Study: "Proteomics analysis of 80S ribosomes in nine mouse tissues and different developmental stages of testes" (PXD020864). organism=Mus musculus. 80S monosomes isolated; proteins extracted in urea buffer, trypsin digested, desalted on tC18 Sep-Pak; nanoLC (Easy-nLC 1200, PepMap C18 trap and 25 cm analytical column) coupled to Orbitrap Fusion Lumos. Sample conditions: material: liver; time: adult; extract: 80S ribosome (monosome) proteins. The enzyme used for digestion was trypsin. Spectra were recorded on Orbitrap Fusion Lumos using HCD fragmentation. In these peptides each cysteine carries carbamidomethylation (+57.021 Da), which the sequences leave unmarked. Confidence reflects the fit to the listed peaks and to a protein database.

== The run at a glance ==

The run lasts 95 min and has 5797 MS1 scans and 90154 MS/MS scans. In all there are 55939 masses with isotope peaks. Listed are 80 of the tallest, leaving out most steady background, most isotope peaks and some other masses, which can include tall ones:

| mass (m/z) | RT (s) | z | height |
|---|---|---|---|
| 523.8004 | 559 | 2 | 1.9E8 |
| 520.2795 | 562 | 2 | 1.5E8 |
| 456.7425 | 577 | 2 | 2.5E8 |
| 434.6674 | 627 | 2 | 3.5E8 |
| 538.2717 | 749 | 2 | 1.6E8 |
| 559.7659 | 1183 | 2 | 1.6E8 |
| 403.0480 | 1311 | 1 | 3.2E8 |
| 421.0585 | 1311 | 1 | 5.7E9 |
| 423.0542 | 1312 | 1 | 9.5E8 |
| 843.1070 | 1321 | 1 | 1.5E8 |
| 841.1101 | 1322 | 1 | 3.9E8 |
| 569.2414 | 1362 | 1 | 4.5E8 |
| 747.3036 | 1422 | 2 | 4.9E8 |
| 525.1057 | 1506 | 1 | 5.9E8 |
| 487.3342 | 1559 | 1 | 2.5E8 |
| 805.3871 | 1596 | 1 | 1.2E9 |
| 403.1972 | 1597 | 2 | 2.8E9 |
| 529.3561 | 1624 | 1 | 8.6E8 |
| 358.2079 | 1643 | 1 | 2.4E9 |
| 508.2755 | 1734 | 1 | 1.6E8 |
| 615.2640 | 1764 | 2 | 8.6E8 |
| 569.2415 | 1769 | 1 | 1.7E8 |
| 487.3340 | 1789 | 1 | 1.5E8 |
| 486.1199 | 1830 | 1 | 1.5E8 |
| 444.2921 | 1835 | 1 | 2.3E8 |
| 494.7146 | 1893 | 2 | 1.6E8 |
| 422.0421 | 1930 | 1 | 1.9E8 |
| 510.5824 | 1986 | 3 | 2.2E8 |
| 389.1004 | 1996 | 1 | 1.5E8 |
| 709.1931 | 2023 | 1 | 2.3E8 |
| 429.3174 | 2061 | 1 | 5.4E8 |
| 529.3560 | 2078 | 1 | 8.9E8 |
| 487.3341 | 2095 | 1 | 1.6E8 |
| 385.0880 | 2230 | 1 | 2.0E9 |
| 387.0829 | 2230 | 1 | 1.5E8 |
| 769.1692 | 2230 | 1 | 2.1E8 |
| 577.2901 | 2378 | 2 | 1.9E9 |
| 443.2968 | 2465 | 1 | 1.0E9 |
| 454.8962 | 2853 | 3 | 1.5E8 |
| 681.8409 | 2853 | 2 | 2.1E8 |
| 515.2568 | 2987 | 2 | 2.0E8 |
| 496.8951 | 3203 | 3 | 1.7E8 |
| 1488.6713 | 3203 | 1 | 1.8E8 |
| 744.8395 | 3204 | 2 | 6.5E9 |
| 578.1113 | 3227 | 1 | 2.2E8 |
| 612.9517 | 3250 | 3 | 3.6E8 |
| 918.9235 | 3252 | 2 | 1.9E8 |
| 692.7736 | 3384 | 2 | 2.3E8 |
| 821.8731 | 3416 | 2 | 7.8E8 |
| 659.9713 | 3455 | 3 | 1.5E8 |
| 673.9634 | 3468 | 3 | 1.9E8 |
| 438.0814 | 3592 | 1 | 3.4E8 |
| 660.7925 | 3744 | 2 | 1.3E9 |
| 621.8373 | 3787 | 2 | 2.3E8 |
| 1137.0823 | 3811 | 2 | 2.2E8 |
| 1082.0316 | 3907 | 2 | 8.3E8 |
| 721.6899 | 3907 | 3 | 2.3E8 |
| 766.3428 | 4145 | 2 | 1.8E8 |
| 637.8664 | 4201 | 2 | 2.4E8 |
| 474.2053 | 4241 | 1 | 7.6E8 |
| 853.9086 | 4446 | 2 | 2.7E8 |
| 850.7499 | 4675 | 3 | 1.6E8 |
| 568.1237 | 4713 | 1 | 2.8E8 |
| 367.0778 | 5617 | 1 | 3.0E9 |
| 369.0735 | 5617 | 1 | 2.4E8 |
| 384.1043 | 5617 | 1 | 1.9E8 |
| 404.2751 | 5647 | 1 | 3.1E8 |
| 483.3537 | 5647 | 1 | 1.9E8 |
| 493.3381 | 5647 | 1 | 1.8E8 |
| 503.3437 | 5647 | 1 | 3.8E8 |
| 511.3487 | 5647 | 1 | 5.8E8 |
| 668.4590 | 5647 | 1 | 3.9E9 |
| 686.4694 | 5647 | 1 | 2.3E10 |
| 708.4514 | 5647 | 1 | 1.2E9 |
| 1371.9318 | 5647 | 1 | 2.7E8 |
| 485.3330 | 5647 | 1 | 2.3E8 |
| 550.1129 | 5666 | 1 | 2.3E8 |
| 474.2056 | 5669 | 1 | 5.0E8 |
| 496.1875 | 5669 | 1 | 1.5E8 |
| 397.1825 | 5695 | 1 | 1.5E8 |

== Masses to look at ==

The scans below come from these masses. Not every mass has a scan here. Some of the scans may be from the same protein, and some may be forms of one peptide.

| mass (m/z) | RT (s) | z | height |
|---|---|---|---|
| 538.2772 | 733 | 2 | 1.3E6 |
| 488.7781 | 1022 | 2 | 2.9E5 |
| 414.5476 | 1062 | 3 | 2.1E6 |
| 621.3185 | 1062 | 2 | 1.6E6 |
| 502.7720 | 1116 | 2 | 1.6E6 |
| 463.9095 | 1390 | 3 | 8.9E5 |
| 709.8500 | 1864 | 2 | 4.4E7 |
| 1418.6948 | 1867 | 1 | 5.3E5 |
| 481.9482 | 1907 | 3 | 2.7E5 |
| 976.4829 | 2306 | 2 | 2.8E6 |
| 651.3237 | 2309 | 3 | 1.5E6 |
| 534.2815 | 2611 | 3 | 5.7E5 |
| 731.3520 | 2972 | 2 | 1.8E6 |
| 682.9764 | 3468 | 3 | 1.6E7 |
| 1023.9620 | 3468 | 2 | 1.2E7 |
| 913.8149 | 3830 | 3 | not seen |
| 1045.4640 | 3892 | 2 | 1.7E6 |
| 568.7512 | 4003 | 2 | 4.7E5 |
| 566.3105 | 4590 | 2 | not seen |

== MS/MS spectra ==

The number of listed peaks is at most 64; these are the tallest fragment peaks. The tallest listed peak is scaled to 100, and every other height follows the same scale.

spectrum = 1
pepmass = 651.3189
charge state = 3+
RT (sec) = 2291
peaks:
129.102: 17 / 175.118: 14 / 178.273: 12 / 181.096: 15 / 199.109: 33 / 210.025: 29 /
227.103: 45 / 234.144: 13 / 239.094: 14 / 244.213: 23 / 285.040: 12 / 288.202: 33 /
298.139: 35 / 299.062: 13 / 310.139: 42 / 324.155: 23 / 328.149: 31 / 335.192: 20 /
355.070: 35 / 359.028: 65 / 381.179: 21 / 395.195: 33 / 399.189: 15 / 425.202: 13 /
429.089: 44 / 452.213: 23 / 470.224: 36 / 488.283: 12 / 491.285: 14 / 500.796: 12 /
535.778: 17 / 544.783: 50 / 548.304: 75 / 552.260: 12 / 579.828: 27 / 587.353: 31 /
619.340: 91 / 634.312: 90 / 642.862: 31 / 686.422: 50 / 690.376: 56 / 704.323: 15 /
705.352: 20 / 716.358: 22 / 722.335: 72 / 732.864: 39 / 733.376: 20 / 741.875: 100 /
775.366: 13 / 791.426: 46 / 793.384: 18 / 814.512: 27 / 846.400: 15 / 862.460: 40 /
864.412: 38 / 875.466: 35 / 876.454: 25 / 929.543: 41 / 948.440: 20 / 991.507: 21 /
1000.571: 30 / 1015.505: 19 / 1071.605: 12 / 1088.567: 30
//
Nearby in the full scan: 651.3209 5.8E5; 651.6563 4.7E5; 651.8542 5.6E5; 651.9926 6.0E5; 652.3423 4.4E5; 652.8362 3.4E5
Interpreted peaks: 234.144 [y2+], 335.192 [y3+], 491.285 [y5+], 548.304 [y6+], 619.340 [y7+], 690.376 [y8+], 791.426 [y9+], 862.460 [y10+], 991.507 [y11+], 1088.567 [y12+], 544.783 [y12++], 741.875 [y16++], 470.224 [b5+], 864.412 [b9+], 129.102 [y1-H2O+], 535.778 [y12-H2O++], 732.864 [y16-H2O++], 452.213 [b5-H2O+], 775.366 [b8-H2O+], 846.400 [b9-H2O+], 298.139 [PEA internal], 310.139 [PTE-H2O internal], 324.155 [EPP internal], 328.149 [PTE internal], 395.195 [PPEA internal], 399.189 [APTE internal], 425.202 [PTEP internal]
Suggested sequence: AAPTEPPEAPEATAAGGVTSK
Chance of being right: 90%
Lower-ranked matches: nothing close
Source protein: Triokinase/FMN cyclase (Tkfc, Q8VC30)

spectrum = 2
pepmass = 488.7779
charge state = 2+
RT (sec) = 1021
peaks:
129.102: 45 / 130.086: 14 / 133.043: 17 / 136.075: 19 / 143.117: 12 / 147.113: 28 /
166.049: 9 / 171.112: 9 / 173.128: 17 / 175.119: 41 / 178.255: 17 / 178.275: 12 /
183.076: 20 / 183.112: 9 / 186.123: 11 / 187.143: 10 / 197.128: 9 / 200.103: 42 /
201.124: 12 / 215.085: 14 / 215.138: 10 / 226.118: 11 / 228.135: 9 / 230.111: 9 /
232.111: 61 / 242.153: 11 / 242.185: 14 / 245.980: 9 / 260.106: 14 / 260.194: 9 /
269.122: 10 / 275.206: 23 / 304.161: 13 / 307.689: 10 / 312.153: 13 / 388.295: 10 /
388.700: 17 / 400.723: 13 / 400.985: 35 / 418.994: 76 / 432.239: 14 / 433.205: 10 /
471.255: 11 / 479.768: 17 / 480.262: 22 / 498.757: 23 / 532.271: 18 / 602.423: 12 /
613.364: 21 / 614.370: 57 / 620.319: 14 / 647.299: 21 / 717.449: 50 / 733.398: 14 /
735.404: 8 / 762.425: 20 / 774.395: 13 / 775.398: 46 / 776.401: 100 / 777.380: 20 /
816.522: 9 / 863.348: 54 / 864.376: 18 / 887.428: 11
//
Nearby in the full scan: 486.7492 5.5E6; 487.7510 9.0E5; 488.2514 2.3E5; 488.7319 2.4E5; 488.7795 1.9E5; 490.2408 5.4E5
Interpreted peaks: 147.113 [y1+], 275.206 [y2+], 388.295 [y3+], 602.423 [y5+], 717.449 [y6+], 816.522 [y7+], 260.106 [b2+], 129.102 [y1-H2O+], 130.086 [y1-NH3+], 133.043 [a1+], 232.111 [a2+], 479.768 [parent-H2O++], 480.262 [parent-NH3++]
Suggested sequence: CVDTILKK
Chance of being right: 99%
Lower-ranked matches: nothing close
Source protein: G-protein coupled receptor-associated protein LMBRD2 (Lmbrd2, Q8C561)

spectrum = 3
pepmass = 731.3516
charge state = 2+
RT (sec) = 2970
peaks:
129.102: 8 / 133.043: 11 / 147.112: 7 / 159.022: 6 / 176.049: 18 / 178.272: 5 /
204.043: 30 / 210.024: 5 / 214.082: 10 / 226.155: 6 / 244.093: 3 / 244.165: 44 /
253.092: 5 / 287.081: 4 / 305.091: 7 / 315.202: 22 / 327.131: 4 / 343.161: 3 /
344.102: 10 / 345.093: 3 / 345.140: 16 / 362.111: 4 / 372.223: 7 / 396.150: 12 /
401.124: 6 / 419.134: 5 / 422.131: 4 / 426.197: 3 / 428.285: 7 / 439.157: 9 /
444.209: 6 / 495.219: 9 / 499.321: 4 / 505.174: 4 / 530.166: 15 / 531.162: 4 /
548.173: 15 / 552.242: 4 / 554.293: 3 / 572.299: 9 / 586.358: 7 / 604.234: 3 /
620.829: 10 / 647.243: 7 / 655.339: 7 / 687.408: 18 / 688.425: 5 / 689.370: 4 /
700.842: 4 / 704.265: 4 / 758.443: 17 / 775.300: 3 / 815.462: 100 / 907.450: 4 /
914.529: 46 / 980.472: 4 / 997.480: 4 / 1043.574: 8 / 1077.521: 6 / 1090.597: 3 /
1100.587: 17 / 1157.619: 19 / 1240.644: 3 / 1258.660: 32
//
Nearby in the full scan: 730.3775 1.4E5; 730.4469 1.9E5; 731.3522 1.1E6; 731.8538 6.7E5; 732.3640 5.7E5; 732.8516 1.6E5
Interpreted peaks: 147.112 [y1+], 244.165 [y2+], 315.202 [y3+], 428.285 [y4+], 499.321 [y5+], 586.358 [y6+], 687.408 [y7+], 758.443 [y8+], 815.462 [y9+], 914.529 [y10+], 1043.574 [y11+], 1100.587 [y12+], 1157.619 [y13+], 1258.660 [y14+], 204.043 [b1+], 305.091 [b2+], 362.111 [b3+], 419.134 [b4+], 548.173 [b5+], 647.243 [b6+], 704.265 [b7+], 775.300 [b8+], 129.102 [y1-H2O+], 226.155 [y2-H2O+], 1240.644 [y14-H2O+], 620.829 [y14-H2O++], 287.081 [b2-H2O+], 344.102 [b3-H2O+], 401.124 [b4-H2O+], 530.166 [b5-H2O+], 176.049 [a1+], 244.093 [GGE internal], 343.161 [GGEV internal], 345.140 [TGGE internal], 133.043 [imm(C(cam))]
Suggested sequence: [Carbamyl]-CTGGEVGATSALAPK
Chance of being right: 90%
Lower-ranked matches: nothing close
Source protein: Large ribosomal subunit protein uL11 (Rpl12, P35979)

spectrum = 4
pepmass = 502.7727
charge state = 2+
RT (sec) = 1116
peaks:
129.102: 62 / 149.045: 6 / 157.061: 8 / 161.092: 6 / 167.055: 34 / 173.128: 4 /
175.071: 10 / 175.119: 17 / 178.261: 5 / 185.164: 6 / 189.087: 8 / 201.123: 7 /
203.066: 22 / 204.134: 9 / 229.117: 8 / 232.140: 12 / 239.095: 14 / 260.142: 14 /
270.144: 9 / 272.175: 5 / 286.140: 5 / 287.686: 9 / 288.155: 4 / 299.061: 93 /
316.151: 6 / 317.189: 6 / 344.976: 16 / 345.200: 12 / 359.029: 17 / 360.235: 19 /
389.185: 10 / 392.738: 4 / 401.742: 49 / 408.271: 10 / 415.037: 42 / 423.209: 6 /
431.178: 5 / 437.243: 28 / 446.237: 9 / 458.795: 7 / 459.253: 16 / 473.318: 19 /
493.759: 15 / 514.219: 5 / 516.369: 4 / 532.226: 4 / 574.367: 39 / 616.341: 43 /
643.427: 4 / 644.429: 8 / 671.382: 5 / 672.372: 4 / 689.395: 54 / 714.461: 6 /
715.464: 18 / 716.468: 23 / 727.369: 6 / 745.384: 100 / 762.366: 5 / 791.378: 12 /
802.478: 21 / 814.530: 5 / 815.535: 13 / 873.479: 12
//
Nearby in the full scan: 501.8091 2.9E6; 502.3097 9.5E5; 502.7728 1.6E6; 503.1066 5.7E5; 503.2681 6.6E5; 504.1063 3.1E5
Interpreted peaks: 175.119 [y1+], 232.140 [y2+], 360.235 [y3+], 473.318 [y4+], 574.367 [y5+], 287.686 [y5++], 689.395 [y6+], 345.200 [y6++], 802.478 [y7+], 401.742 [y7++], 459.253 [y8++], 203.066 [b2+], 316.151 [b3+], 431.178 [b4+], 532.226 [b5+], 671.382 [y6-H2O+], 672.372 [y6-NH3+], 392.738 [y7-H2O++], 514.219 [b5-H2O+], 175.071 [a2+], 288.155 [a3+]
Suggested sequence: SDLDTLKGR
Chance of being right: 99%
Lower-ranked matches: nothing close
Source protein: Triokinase/FMN cyclase (Tkfc, Q8VC30)

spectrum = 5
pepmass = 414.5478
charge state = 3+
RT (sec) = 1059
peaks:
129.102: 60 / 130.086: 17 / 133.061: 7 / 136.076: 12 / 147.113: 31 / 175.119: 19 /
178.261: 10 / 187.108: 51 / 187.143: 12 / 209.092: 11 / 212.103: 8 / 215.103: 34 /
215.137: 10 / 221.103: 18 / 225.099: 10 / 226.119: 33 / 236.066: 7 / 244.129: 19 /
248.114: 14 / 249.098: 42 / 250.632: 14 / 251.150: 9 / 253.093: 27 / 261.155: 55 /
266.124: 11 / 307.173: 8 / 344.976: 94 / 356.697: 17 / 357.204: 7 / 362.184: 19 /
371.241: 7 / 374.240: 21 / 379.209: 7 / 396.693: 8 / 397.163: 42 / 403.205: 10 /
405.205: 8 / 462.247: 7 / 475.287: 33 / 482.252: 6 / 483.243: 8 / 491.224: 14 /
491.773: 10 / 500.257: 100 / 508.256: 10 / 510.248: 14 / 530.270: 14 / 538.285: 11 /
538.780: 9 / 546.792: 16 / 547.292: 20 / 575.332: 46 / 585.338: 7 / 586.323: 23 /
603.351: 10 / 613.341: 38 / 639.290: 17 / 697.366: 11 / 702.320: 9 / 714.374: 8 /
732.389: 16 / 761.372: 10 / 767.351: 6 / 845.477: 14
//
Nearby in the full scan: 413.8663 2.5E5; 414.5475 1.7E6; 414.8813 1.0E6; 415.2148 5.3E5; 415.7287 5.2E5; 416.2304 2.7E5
Interpreted peaks: 147.113 [y1+], 261.155 [y2+], 374.240 [y3+], 475.287 [y4+], 603.351 [y5+], 732.389 [y6+], 845.477 [y7+], 491.773 [y8++], 397.163 [b3+], 510.248 [b4+], 639.290 [b5+], 767.351 [b6+], 129.102 [y1-H2O+], 130.086 [y1-NH3+], 244.129 [y2-NH3+], 585.338 [y5-H2O+], 586.323 [y5-NH3+], 714.374 [y6-H2O+], 546.792 [y9-H2O++], 547.292 [y9-NH3++], 482.252 [a4+], 379.209 [QHL internal]
Suggested sequence: MQHLEQTLNK
Chance of being right: 99%
Lower-ranked matches: nothing close
Source protein: Alpha-1-antitrypsin 1-5 (Serpina1e, Q00898) (or a close relative)

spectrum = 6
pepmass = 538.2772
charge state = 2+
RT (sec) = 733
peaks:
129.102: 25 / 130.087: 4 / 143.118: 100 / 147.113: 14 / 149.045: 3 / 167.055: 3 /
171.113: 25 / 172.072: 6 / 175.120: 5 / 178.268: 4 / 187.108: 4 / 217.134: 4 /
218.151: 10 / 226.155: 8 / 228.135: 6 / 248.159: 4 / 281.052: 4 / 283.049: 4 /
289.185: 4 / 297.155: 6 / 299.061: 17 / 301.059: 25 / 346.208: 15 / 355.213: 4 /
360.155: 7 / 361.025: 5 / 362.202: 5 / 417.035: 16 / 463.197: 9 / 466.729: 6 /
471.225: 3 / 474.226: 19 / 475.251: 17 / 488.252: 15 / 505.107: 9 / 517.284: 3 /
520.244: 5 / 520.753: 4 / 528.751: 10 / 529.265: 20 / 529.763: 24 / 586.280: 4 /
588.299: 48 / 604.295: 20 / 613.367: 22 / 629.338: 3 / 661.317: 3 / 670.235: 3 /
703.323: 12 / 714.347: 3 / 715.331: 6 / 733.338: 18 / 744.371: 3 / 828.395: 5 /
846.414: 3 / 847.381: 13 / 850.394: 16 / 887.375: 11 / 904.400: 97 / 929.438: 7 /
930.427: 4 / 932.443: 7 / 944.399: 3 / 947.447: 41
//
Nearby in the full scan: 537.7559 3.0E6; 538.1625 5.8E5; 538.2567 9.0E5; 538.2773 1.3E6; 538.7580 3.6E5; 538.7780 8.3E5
Interpreted peaks: 147.113 [y1+], 248.159 [y2+], 362.202 [y3+], 588.299 [y5+], 703.323 [y6+], 850.394 [y7+], 947.447 [y8+], 474.226 [y8++], 226.155 [b2+], 488.252 [b4+], 714.347 [b6+], 828.395 [b7+], 929.438 [b8+], 129.102 [y1-H2O+], 130.087 [y1-NH3+], 930.427 [y8-NH3+], 355.213 [b3-H2O+], 471.225 [b4-NH3+], 529.265 [parent-H2O++], 529.763 [parent-NH3++], 360.155 [PFD internal]
Suggested sequence: KPFDPENTK
Chance of being right: 90%
Lower-ranked matches: nothing close
Source protein: Alpha-1-antitrypsin 1-5 (Serpina1e, Q00898)
Looks chimeric with: GIGNEEEGAAK (2+, m/z 537.76): 171.113 [b2+], 218.151 [y2+], 228.135 [b3+], 289.185 [y3+], 346.208 [y4+], 475.251 [y5+], 604.295 [y6+], 733.338 [y7+], 847.381 [y8+], 904.400 [y9+]

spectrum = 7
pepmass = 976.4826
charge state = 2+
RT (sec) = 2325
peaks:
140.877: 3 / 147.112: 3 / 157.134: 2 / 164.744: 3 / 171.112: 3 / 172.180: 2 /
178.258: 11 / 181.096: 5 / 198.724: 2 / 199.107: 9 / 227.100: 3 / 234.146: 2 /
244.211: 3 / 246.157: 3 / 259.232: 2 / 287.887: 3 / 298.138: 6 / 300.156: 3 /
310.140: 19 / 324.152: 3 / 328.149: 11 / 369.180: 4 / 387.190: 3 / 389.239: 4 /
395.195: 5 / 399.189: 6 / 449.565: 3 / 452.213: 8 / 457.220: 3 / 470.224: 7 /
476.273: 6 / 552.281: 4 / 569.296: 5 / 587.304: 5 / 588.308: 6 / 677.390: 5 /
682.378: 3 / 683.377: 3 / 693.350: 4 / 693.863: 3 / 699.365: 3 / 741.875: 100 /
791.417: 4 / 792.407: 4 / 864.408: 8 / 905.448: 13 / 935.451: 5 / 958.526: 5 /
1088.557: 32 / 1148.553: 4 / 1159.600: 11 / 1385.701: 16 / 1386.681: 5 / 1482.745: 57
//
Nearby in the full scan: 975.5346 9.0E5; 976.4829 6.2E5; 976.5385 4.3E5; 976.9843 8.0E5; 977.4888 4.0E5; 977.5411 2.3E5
Same neutral mass as scan 1, at another charge. Recurring here: scan 1's b5+, b9+, y2+, y9+, y12+ and y16++.
Interpreted peaks: 147.112 [y1+], 234.146 [y2+], 791.417 [y9+], 1088.557 [y12+], 1159.600 [y13+], 1385.701 [y15+], 693.350 [y15++], 1482.745 [y16+], 741.875 [y16++], 905.448 [y19++], 470.224 [b5+], 864.408 [b9+], 452.213 [b5-H2O+], 171.112 [PT-CO internal], 181.096 [PT-H2O internal], 199.107 [PT internal], 227.100 [EP internal], 298.138 [PEA internal], 310.140 [PTE-H2O internal], 328.149 [PTE internal], 369.180 [APEA internal], 395.195 [PPEA internal], 399.189 [APTE internal]
Suggested sequence: AAPTEPPEAPEATAAGGVTSK
Chance of being right: 90%
Lower-ranked matches: nothing close
Source protein: Triokinase/FMN cyclase (Tkfc, Q8VC30)

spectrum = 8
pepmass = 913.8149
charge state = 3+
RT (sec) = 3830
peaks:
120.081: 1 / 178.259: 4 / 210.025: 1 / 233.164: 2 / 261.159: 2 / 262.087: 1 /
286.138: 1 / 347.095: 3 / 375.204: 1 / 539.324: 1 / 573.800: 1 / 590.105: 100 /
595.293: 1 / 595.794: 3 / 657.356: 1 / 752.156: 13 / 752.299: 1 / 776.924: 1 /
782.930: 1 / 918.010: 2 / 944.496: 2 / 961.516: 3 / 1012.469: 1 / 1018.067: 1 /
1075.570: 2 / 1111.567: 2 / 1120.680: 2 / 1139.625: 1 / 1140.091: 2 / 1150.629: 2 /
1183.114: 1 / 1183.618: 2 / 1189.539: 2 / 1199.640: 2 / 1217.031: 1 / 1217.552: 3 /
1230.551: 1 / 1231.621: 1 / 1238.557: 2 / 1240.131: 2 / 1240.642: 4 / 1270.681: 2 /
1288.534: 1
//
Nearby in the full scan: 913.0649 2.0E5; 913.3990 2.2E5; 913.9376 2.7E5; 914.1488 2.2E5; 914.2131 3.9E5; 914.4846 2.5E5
Interpreted peaks: 1120.680 [y10+], 918.010 [y17++], 961.516 [y18++], 1018.067 [y19++], 1075.570 [y20++], 1139.625 [y22++], 1183.114 [y23++], 1240.131 [y24++], 261.159 [b2+], 375.204 [b3+], 1231.621 [y24-NH3++], 233.164 [a2+], 120.081 [imm(F)], 1183.618 [y23++ iso1], 1240.642 [y24++ iso1]
Suggested sequence: IFNSGADLSGITEENAPLKLSQAVHK
Chance of being right: 90%
Lower-ranked matches: nothing close
Source protein: Alpha-1-antitrypsin 1-5 (Serpina1e, Q00898)

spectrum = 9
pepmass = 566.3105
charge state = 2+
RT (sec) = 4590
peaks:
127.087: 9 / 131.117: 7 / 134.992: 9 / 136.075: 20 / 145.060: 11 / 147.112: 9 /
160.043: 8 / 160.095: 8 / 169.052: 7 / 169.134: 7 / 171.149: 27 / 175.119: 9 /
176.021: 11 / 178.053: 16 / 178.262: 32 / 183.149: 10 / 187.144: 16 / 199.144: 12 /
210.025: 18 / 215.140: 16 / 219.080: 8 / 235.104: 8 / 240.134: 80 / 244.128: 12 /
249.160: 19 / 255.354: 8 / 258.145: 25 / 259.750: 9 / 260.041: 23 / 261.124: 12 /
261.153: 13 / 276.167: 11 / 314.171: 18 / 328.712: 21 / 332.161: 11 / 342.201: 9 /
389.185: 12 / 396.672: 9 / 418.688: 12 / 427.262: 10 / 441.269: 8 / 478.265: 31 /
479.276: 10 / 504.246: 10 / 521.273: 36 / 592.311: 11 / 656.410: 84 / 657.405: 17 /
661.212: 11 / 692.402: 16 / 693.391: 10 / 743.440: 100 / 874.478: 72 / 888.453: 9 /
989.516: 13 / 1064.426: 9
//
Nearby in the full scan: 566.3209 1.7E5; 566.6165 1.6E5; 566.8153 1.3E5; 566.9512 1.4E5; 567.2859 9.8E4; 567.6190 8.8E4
Interpreted peaks: 175.119 [y1+], 276.167 [y2+], 656.410 [y6+], 328.712 [y6++], 743.440 [y7+], 874.478 [y8+], 145.060 [b1+], 258.145 [b2+], 389.185 [b3+], 240.134 [b2-H2O+], 187.144 [IT-CO internal], 215.140 [IT internal], 219.080 [MS internal], 332.161 [LMS internal]
Suggested sequence: [Carbamyl]-TLMSPLGITR
Chance of being right: 85%
Lower-ranked matches: another sequence or form, probability 15%
Source protein: Alpha-1-antitrypsin 1-5 (Serpina1e, Q00898) (or a close relative)

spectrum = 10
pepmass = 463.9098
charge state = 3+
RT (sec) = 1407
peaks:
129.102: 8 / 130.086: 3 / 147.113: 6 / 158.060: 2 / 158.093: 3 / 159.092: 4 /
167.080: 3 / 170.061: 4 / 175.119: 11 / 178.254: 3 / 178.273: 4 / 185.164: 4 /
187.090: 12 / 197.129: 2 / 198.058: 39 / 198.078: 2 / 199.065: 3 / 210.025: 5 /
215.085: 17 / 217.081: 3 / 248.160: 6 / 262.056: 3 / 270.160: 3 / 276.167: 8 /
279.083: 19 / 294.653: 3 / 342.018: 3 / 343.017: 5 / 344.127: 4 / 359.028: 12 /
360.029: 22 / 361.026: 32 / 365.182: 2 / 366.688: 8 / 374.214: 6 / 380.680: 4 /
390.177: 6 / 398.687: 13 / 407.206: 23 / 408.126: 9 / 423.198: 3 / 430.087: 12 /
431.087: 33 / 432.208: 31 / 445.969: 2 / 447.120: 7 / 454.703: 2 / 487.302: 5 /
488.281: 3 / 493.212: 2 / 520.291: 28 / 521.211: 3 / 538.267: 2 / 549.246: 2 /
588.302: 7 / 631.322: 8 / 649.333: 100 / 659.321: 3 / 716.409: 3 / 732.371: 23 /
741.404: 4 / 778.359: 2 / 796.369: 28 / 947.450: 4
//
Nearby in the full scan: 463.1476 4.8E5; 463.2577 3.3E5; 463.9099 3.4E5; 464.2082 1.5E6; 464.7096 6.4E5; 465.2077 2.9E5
Compared with scan 6, this peptide measures about 314.17 Da heavier. The peaks in common include that scan's y1+, y2+, y5+ and y8+.
Interpreted peaks: 147.113 [y1+], 248.160 [y2+], 588.302 [y5+], 294.653 [y5++], 947.450 [y8+], 538.267 [y9++], 158.093 [b2++], 129.102 [y1-H2O+], 130.086 [y1-NH3+], 159.092 [imm(W)]
Suggested sequence: WKKPFDPENTK
Chance of being right: 90%
Lower-ranked matches: nothing close
Source protein: Alpha-1-antitrypsin 1-5 (Serpina1e, Q00898)
Looks chimeric with: MM[Oxidation]EIMTR (2+, m/z 464.21): 175.119 [y1+], 276.167 [y2+], 279.083 [b2+], 407.206 [y3+], 408.126 [b3+], 520.291 [y4+], 521.211 [b4+], 649.333 [y5+], 796.369 [y6+]

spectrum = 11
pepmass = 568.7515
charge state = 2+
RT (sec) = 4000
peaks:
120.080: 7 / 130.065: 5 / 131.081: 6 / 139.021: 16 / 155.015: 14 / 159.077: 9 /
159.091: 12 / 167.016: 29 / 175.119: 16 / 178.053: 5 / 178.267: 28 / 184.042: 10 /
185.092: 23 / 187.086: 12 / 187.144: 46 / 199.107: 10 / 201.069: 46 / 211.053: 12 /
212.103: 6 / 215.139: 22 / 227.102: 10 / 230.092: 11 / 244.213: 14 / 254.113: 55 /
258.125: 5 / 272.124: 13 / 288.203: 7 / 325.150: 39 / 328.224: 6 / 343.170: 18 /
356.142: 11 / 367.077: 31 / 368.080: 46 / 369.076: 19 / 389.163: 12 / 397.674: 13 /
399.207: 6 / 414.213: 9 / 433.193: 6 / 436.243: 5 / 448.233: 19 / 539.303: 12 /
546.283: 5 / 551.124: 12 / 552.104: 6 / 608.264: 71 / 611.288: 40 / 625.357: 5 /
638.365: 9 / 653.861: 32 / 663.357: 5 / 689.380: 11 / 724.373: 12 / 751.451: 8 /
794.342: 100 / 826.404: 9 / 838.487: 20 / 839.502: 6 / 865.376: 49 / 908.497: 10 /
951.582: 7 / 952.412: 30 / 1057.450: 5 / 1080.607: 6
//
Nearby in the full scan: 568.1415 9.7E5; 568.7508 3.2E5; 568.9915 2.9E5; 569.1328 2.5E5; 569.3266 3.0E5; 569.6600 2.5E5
Interpreted peaks: 175.119 [y1+], 288.203 [y2+], 448.233 [y3+], 608.264 [y4+], 794.342 [y5+], 397.674 [y5++], 865.376 [y6+], 433.193 [y6++], 952.412 [y7+], 185.092 [b2+], 272.124 [b3+], 389.163 [y5-NH3++], 254.113 [b3-H2O+], 325.150 [b4-H2O+], 131.081 [AS-CO internal], 159.077 [AS internal], 258.125 [AW internal], 159.091 [imm(W)]
Suggested sequence: [Acetyl]-AASAWCCLR
Chance of being right: 99%
Lower-ranked matches: nothing close
Source protein: SPRY domain-containing protein 7 (Spryd7, Q3TFQ1)
Looks chimeric with: TLIAPEELSLVHNLR (3+, m/z 568.99): 215.139 [b2+], 328.224 [b3+], 539.303 [y4+], 625.357 [b6+], 751.451 [y6+], 838.487 [y7+], 1080.607 [y9+]

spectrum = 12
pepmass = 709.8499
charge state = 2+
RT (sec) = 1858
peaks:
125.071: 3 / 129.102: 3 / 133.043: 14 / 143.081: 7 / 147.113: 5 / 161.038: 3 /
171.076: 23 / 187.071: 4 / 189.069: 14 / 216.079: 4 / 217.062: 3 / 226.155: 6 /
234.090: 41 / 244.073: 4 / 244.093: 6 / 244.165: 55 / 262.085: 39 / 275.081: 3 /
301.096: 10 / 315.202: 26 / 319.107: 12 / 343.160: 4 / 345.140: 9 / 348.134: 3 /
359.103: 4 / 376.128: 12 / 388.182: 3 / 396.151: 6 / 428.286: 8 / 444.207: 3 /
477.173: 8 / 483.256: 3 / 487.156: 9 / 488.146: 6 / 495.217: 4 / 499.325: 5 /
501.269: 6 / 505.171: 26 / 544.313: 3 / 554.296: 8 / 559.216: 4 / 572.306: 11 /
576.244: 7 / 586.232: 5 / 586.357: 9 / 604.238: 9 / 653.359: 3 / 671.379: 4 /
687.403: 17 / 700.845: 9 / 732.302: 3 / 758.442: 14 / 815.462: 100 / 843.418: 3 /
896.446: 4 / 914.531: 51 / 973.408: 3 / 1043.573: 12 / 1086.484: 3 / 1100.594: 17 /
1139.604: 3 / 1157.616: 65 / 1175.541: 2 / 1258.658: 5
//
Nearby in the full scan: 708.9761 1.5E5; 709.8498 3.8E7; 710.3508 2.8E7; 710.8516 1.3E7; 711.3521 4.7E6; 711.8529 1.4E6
Relative to scan 3, the neutral mass is about 43.00 Da lighter. Shared peaks include scan 3's y7+, y8+, y9+, y10+, y11+, y12+, y13+ and y14+. Moved by the same mass: that scan's b2+ to 262.085, b3+ to 319.107, b4+ to 376.128, b5+ to 505.171, b6+ to 604.238.
Interpreted peaks: 147.113 [y1+], 244.165 [y2+], 315.202 [y3+], 428.286 [y4+], 499.325 [y5+], 586.357 [y6+], 687.403 [y7+], 758.442 [y8+], 815.462 [y9+], 914.531 [y10+], 1043.573 [y11+], 1100.594 [y12+], 1157.616 [y13+], 1258.658 [y14+], 262.085 [b2+], 319.107 [b3+], 376.128 [b4+], 505.171 [b5+], 604.238 [b6+], 732.302 [b8+], 1175.541 [b13+], 129.102 [y1-H2O+], 226.155 [y2-H2O+], 1139.604 [y13-H2O+], 244.073 [b2-H2O+], 301.096 [b3-H2O+], 487.156 [b5-H2O+], 586.232 [b6-H2O+], 973.408 [b11-H2O+], 1086.484 [b12-H2O+], 133.043 [a1+], 234.090 [a2+], 348.134 [a4+], 477.173 [a5+], 576.244 [a6+], 700.845 [parent-H2O++], 187.071 [GE internal], 244.093 [GGE internal], 343.160 [GGEV internal], 345.140 [TGGE internal]
Suggested sequence: CTGGEVGATSALAPK
Chance of being right: 99%
Lower-ranked matches: nothing close
Source protein: Large ribosomal subunit protein uL11 (Rpl12, P35979)

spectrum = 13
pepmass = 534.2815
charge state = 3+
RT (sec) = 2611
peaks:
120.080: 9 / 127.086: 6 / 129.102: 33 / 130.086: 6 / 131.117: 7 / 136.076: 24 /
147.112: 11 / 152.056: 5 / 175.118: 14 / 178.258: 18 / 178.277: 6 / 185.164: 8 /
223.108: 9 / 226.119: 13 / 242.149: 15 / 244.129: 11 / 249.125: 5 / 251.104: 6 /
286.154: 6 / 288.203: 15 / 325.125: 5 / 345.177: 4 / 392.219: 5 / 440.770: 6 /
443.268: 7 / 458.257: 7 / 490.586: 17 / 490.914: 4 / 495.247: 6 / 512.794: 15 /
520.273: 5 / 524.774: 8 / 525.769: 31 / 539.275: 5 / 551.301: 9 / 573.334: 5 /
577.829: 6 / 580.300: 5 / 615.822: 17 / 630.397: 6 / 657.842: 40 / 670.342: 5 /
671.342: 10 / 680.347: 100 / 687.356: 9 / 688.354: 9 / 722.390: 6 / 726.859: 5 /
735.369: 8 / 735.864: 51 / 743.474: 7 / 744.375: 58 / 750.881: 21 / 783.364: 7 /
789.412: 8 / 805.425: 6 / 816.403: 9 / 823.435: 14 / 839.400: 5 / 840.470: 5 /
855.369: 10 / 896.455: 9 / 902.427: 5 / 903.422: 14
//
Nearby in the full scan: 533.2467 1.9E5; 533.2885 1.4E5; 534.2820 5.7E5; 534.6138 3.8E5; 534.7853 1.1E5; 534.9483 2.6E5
Interpreted peaks: 175.118 [y1+], 288.203 [y2+], 443.268 [y7++], 551.301 [y9++], 615.822 [y10++], 680.347 [y11++], 744.375 [y12++], 242.149 [b2+], 671.342 [y11-H2O++], 735.369 [y12-H2O++], 735.864 [y12-NH3++], 855.369 [b7-NH3+]
Suggested sequence: IQEETDRLAQELR
Chance of being right: 95%
Lower-ranked matches: nothing close
Source protein: V-type proton ATPase subunit a (Tcirg1, Q91W06)

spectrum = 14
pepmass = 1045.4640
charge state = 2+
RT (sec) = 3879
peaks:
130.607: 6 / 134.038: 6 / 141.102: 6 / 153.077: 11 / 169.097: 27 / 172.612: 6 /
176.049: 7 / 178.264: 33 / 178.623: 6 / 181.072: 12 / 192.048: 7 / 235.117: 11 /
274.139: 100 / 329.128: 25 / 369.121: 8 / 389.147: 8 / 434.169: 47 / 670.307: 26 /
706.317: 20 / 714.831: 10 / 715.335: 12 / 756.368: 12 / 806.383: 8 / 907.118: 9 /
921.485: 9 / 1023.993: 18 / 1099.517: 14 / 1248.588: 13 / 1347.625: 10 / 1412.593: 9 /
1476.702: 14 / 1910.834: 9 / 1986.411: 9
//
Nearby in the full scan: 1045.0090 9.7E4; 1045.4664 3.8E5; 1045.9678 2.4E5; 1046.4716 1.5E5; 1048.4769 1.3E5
Interpreted peaks: 274.139 [y3+], 434.169 [y4+], 181.072 [b1+], 756.368 [b6+], 1099.517 [b9+], 714.831 [b13++], 670.307 [b12-H2O++], 706.317 [b13-NH3++], 153.077 [a1+], 141.102 [PA-CO internal], 169.097 [PA internal], 235.117 [PH internal], 329.128 [CPA internal], 389.147 [VEC internal], 715.335 [b13++ iso1]
Suggested sequence: [Carbamyl]-HPHDIIDDINSGAVECPAS
Chance of being right: 35%
Lower-ranked matches: another sequence or form, probability 65%
Source protein: Large ribosomal subunit protein uL11 (Rpl12, P35979), if the peptide is right

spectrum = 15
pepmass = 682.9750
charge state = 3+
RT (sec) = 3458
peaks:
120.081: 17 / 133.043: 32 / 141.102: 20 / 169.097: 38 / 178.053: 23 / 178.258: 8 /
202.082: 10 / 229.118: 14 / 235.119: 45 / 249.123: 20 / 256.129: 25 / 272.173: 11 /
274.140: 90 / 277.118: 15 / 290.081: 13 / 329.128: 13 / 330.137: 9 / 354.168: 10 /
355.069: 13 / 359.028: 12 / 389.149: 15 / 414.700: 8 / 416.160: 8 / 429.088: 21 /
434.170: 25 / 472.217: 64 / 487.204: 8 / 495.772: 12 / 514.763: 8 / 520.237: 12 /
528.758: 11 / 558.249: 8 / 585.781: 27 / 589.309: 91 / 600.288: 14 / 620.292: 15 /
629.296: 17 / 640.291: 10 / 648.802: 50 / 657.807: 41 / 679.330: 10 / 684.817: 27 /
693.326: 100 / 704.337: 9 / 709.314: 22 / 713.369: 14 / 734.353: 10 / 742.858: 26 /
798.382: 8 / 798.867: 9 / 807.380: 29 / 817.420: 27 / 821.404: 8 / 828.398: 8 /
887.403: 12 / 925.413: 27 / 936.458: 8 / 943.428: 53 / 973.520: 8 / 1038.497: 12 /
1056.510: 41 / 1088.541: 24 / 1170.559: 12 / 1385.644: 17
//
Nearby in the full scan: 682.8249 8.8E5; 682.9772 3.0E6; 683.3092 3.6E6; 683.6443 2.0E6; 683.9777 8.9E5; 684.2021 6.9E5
Interpreted peaks: 274.140 [y3+], 434.170 [y4+], 235.119 [b2+], 487.204 [b4+], 600.288 [b5+], 713.369 [b6+], 828.398 [b7+], 414.700 [b7++], 943.428 [b8+], 472.217 [b8++], 1056.510 [b9+], 528.758 [b9++], 1170.559 [b10+], 585.781 [b10++], 629.296 [b11++], 657.807 [b12++], 1385.644 [b13+], 693.326 [b13++], 742.858 [b14++], 807.380 [b15++], 887.403 [b16++], 256.129 [y3-H2O+], 416.160 [y4-H2O+], 354.168 [b3-H2O+], 925.413 [b8-H2O+], 1038.497 [b9-H2O+], 620.292 [b11-H2O++], 648.802 [b12-H2O++], 684.817 [b13-NH3++], 734.353 [b14-NH3++], 798.382 [b15-H2O++], 798.867 [b15-NH3++], 141.102 [PA-CO internal], 169.097 [PA internal], 202.082 [NS internal], 229.118 [DI internal], 290.081 [EC internal], 329.128 [CPA internal], 389.149 [VEC internal], 133.043 [imm(C(cam))]
Suggested sequence: HPHDIIDDINSGAVECPAS
Chance of being right: 99%
Lower-ranked matches: nothing close
Source protein: Large ribosomal subunit protein uL11 (Rpl12, P35979)
Looks chimeric with: FEDGVLDPGYPR (2+, m/z 682.83): 272.173 [y2+], 277.118 [b2+], 589.309 [y5+], 704.337 [y6+], 817.420 [y7+], 1088.541 [y10+]

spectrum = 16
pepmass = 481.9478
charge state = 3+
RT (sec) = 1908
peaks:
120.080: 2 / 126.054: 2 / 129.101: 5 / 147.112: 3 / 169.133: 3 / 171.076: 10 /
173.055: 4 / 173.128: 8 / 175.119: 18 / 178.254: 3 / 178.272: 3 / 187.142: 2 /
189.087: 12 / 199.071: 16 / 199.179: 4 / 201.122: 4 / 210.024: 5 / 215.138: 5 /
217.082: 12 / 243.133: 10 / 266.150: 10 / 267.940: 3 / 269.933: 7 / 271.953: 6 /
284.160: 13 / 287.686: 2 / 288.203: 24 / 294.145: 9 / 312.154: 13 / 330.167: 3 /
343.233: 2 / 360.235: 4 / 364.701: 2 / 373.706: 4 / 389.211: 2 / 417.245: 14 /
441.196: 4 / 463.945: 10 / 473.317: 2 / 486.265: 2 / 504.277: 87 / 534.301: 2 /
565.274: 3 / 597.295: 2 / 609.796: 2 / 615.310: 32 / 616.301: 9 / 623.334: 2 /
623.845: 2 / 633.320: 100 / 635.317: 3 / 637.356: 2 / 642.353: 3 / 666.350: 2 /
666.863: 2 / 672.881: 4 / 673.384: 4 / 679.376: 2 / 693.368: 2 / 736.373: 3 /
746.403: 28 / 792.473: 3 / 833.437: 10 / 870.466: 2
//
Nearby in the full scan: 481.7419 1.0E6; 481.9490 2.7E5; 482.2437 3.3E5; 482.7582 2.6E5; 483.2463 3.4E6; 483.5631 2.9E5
Compared with scan 4, this peptide measures about 439.29 Da heavier. Recurring here: that scan's y1+, y3+, y4+ and y5++. Moved by the same mass: scan 4's b2+ to 642.353 (b6+ here), b4+ to 870.466 (b8+ here).
Interpreted peaks: 175.119 [y1+], 360.235 [y3+], 473.317 [y4+], 287.686 [y5++], 637.356 [y11++], 672.881 [y12++], 642.353 [b6+], 870.466 [b8+], 486.265 [b9++], 673.384 [y12++ iso1]
Suggested sequence: VALRSDLDTLKGR
Chance of being right: 90%
Lower-ranked matches: nothing close
Source protein: Triokinase/FMN cyclase (Tkfc, Q8VC30)

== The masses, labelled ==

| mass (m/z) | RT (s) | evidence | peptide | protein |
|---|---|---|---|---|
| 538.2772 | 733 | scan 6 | KPFDPENTK | Serpina1e |
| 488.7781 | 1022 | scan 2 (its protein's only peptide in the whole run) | CVDTILKK | Lmbrd2 (rests on one peptide) |
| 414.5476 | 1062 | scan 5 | MQHLEQTLNK | Serpina1e (or a close relative) |
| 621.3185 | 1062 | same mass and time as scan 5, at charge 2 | MQHLEQTLNK | Serpina1e (or a close relative) |
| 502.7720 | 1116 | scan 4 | SDLDTLKGR | Tkfc |
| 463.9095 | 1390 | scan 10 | WKKPFDPENTK | Serpina1e |
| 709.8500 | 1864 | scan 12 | CTGGEVGATSALAPK | Rpl12 |
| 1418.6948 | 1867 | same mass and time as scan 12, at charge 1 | CTGGEVGATSALAPK | Rpl12 |
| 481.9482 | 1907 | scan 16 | VALRSDLDTLKGR | Tkfc |
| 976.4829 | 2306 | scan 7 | AAPTEPPEAPEATAAGGVTSK | Tkfc |
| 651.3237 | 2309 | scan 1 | AAPTEPPEAPEATAAGGVTSK | Tkfc |
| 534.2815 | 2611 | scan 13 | IQEETDRLAQELR | Tcirg1 |
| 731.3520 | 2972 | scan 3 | [Carbamyl]-CTGGEVGATSALAPK | Rpl12 |
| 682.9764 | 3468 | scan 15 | HPHDIIDDINSGAVECPAS | Rpl12 |
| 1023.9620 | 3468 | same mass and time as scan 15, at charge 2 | HPHDIIDDINSGAVECPAS | Rpl12 |
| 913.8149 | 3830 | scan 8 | IFNSGADLSGITEENAPLKLSQAVHK | Serpina1e |
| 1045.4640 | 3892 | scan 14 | [Carbamyl]-HPHDIIDDINSGAVECPAS (only a guess) | Rpl12, if the peptide is right |
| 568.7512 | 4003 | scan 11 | [Acetyl]-AASAWCCLR | Spryd7 |
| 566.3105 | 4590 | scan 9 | [Carbamyl]-TLMSPLGITR | Serpina1e (or a close relative) |

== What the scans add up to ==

- Scans 1, 4, 7 and 16: 3 peptides of Triokinase/FMN cyclase (Tkfc, Q8VC30). These scans cover residues 36-48 and 352-372 of its 578 residues.
- Scans 3, 12 and 15: 2 peptides of Large ribosomal subunit protein uL11 (Rpl12, P35979). These scans cover residues 17-31 and 147-165 of its 165 residues. Scan 14 may belong here too.
- Scans 5, 6, 8, 9 and 10: 5 peptides of Alpha-1-antitrypsin 1-5 (Serpina1e, Q00898). These scans cover residues 212-222, 278-287 and 319-354 of its 413 residues. 2 of the peptides could also come from a close relative.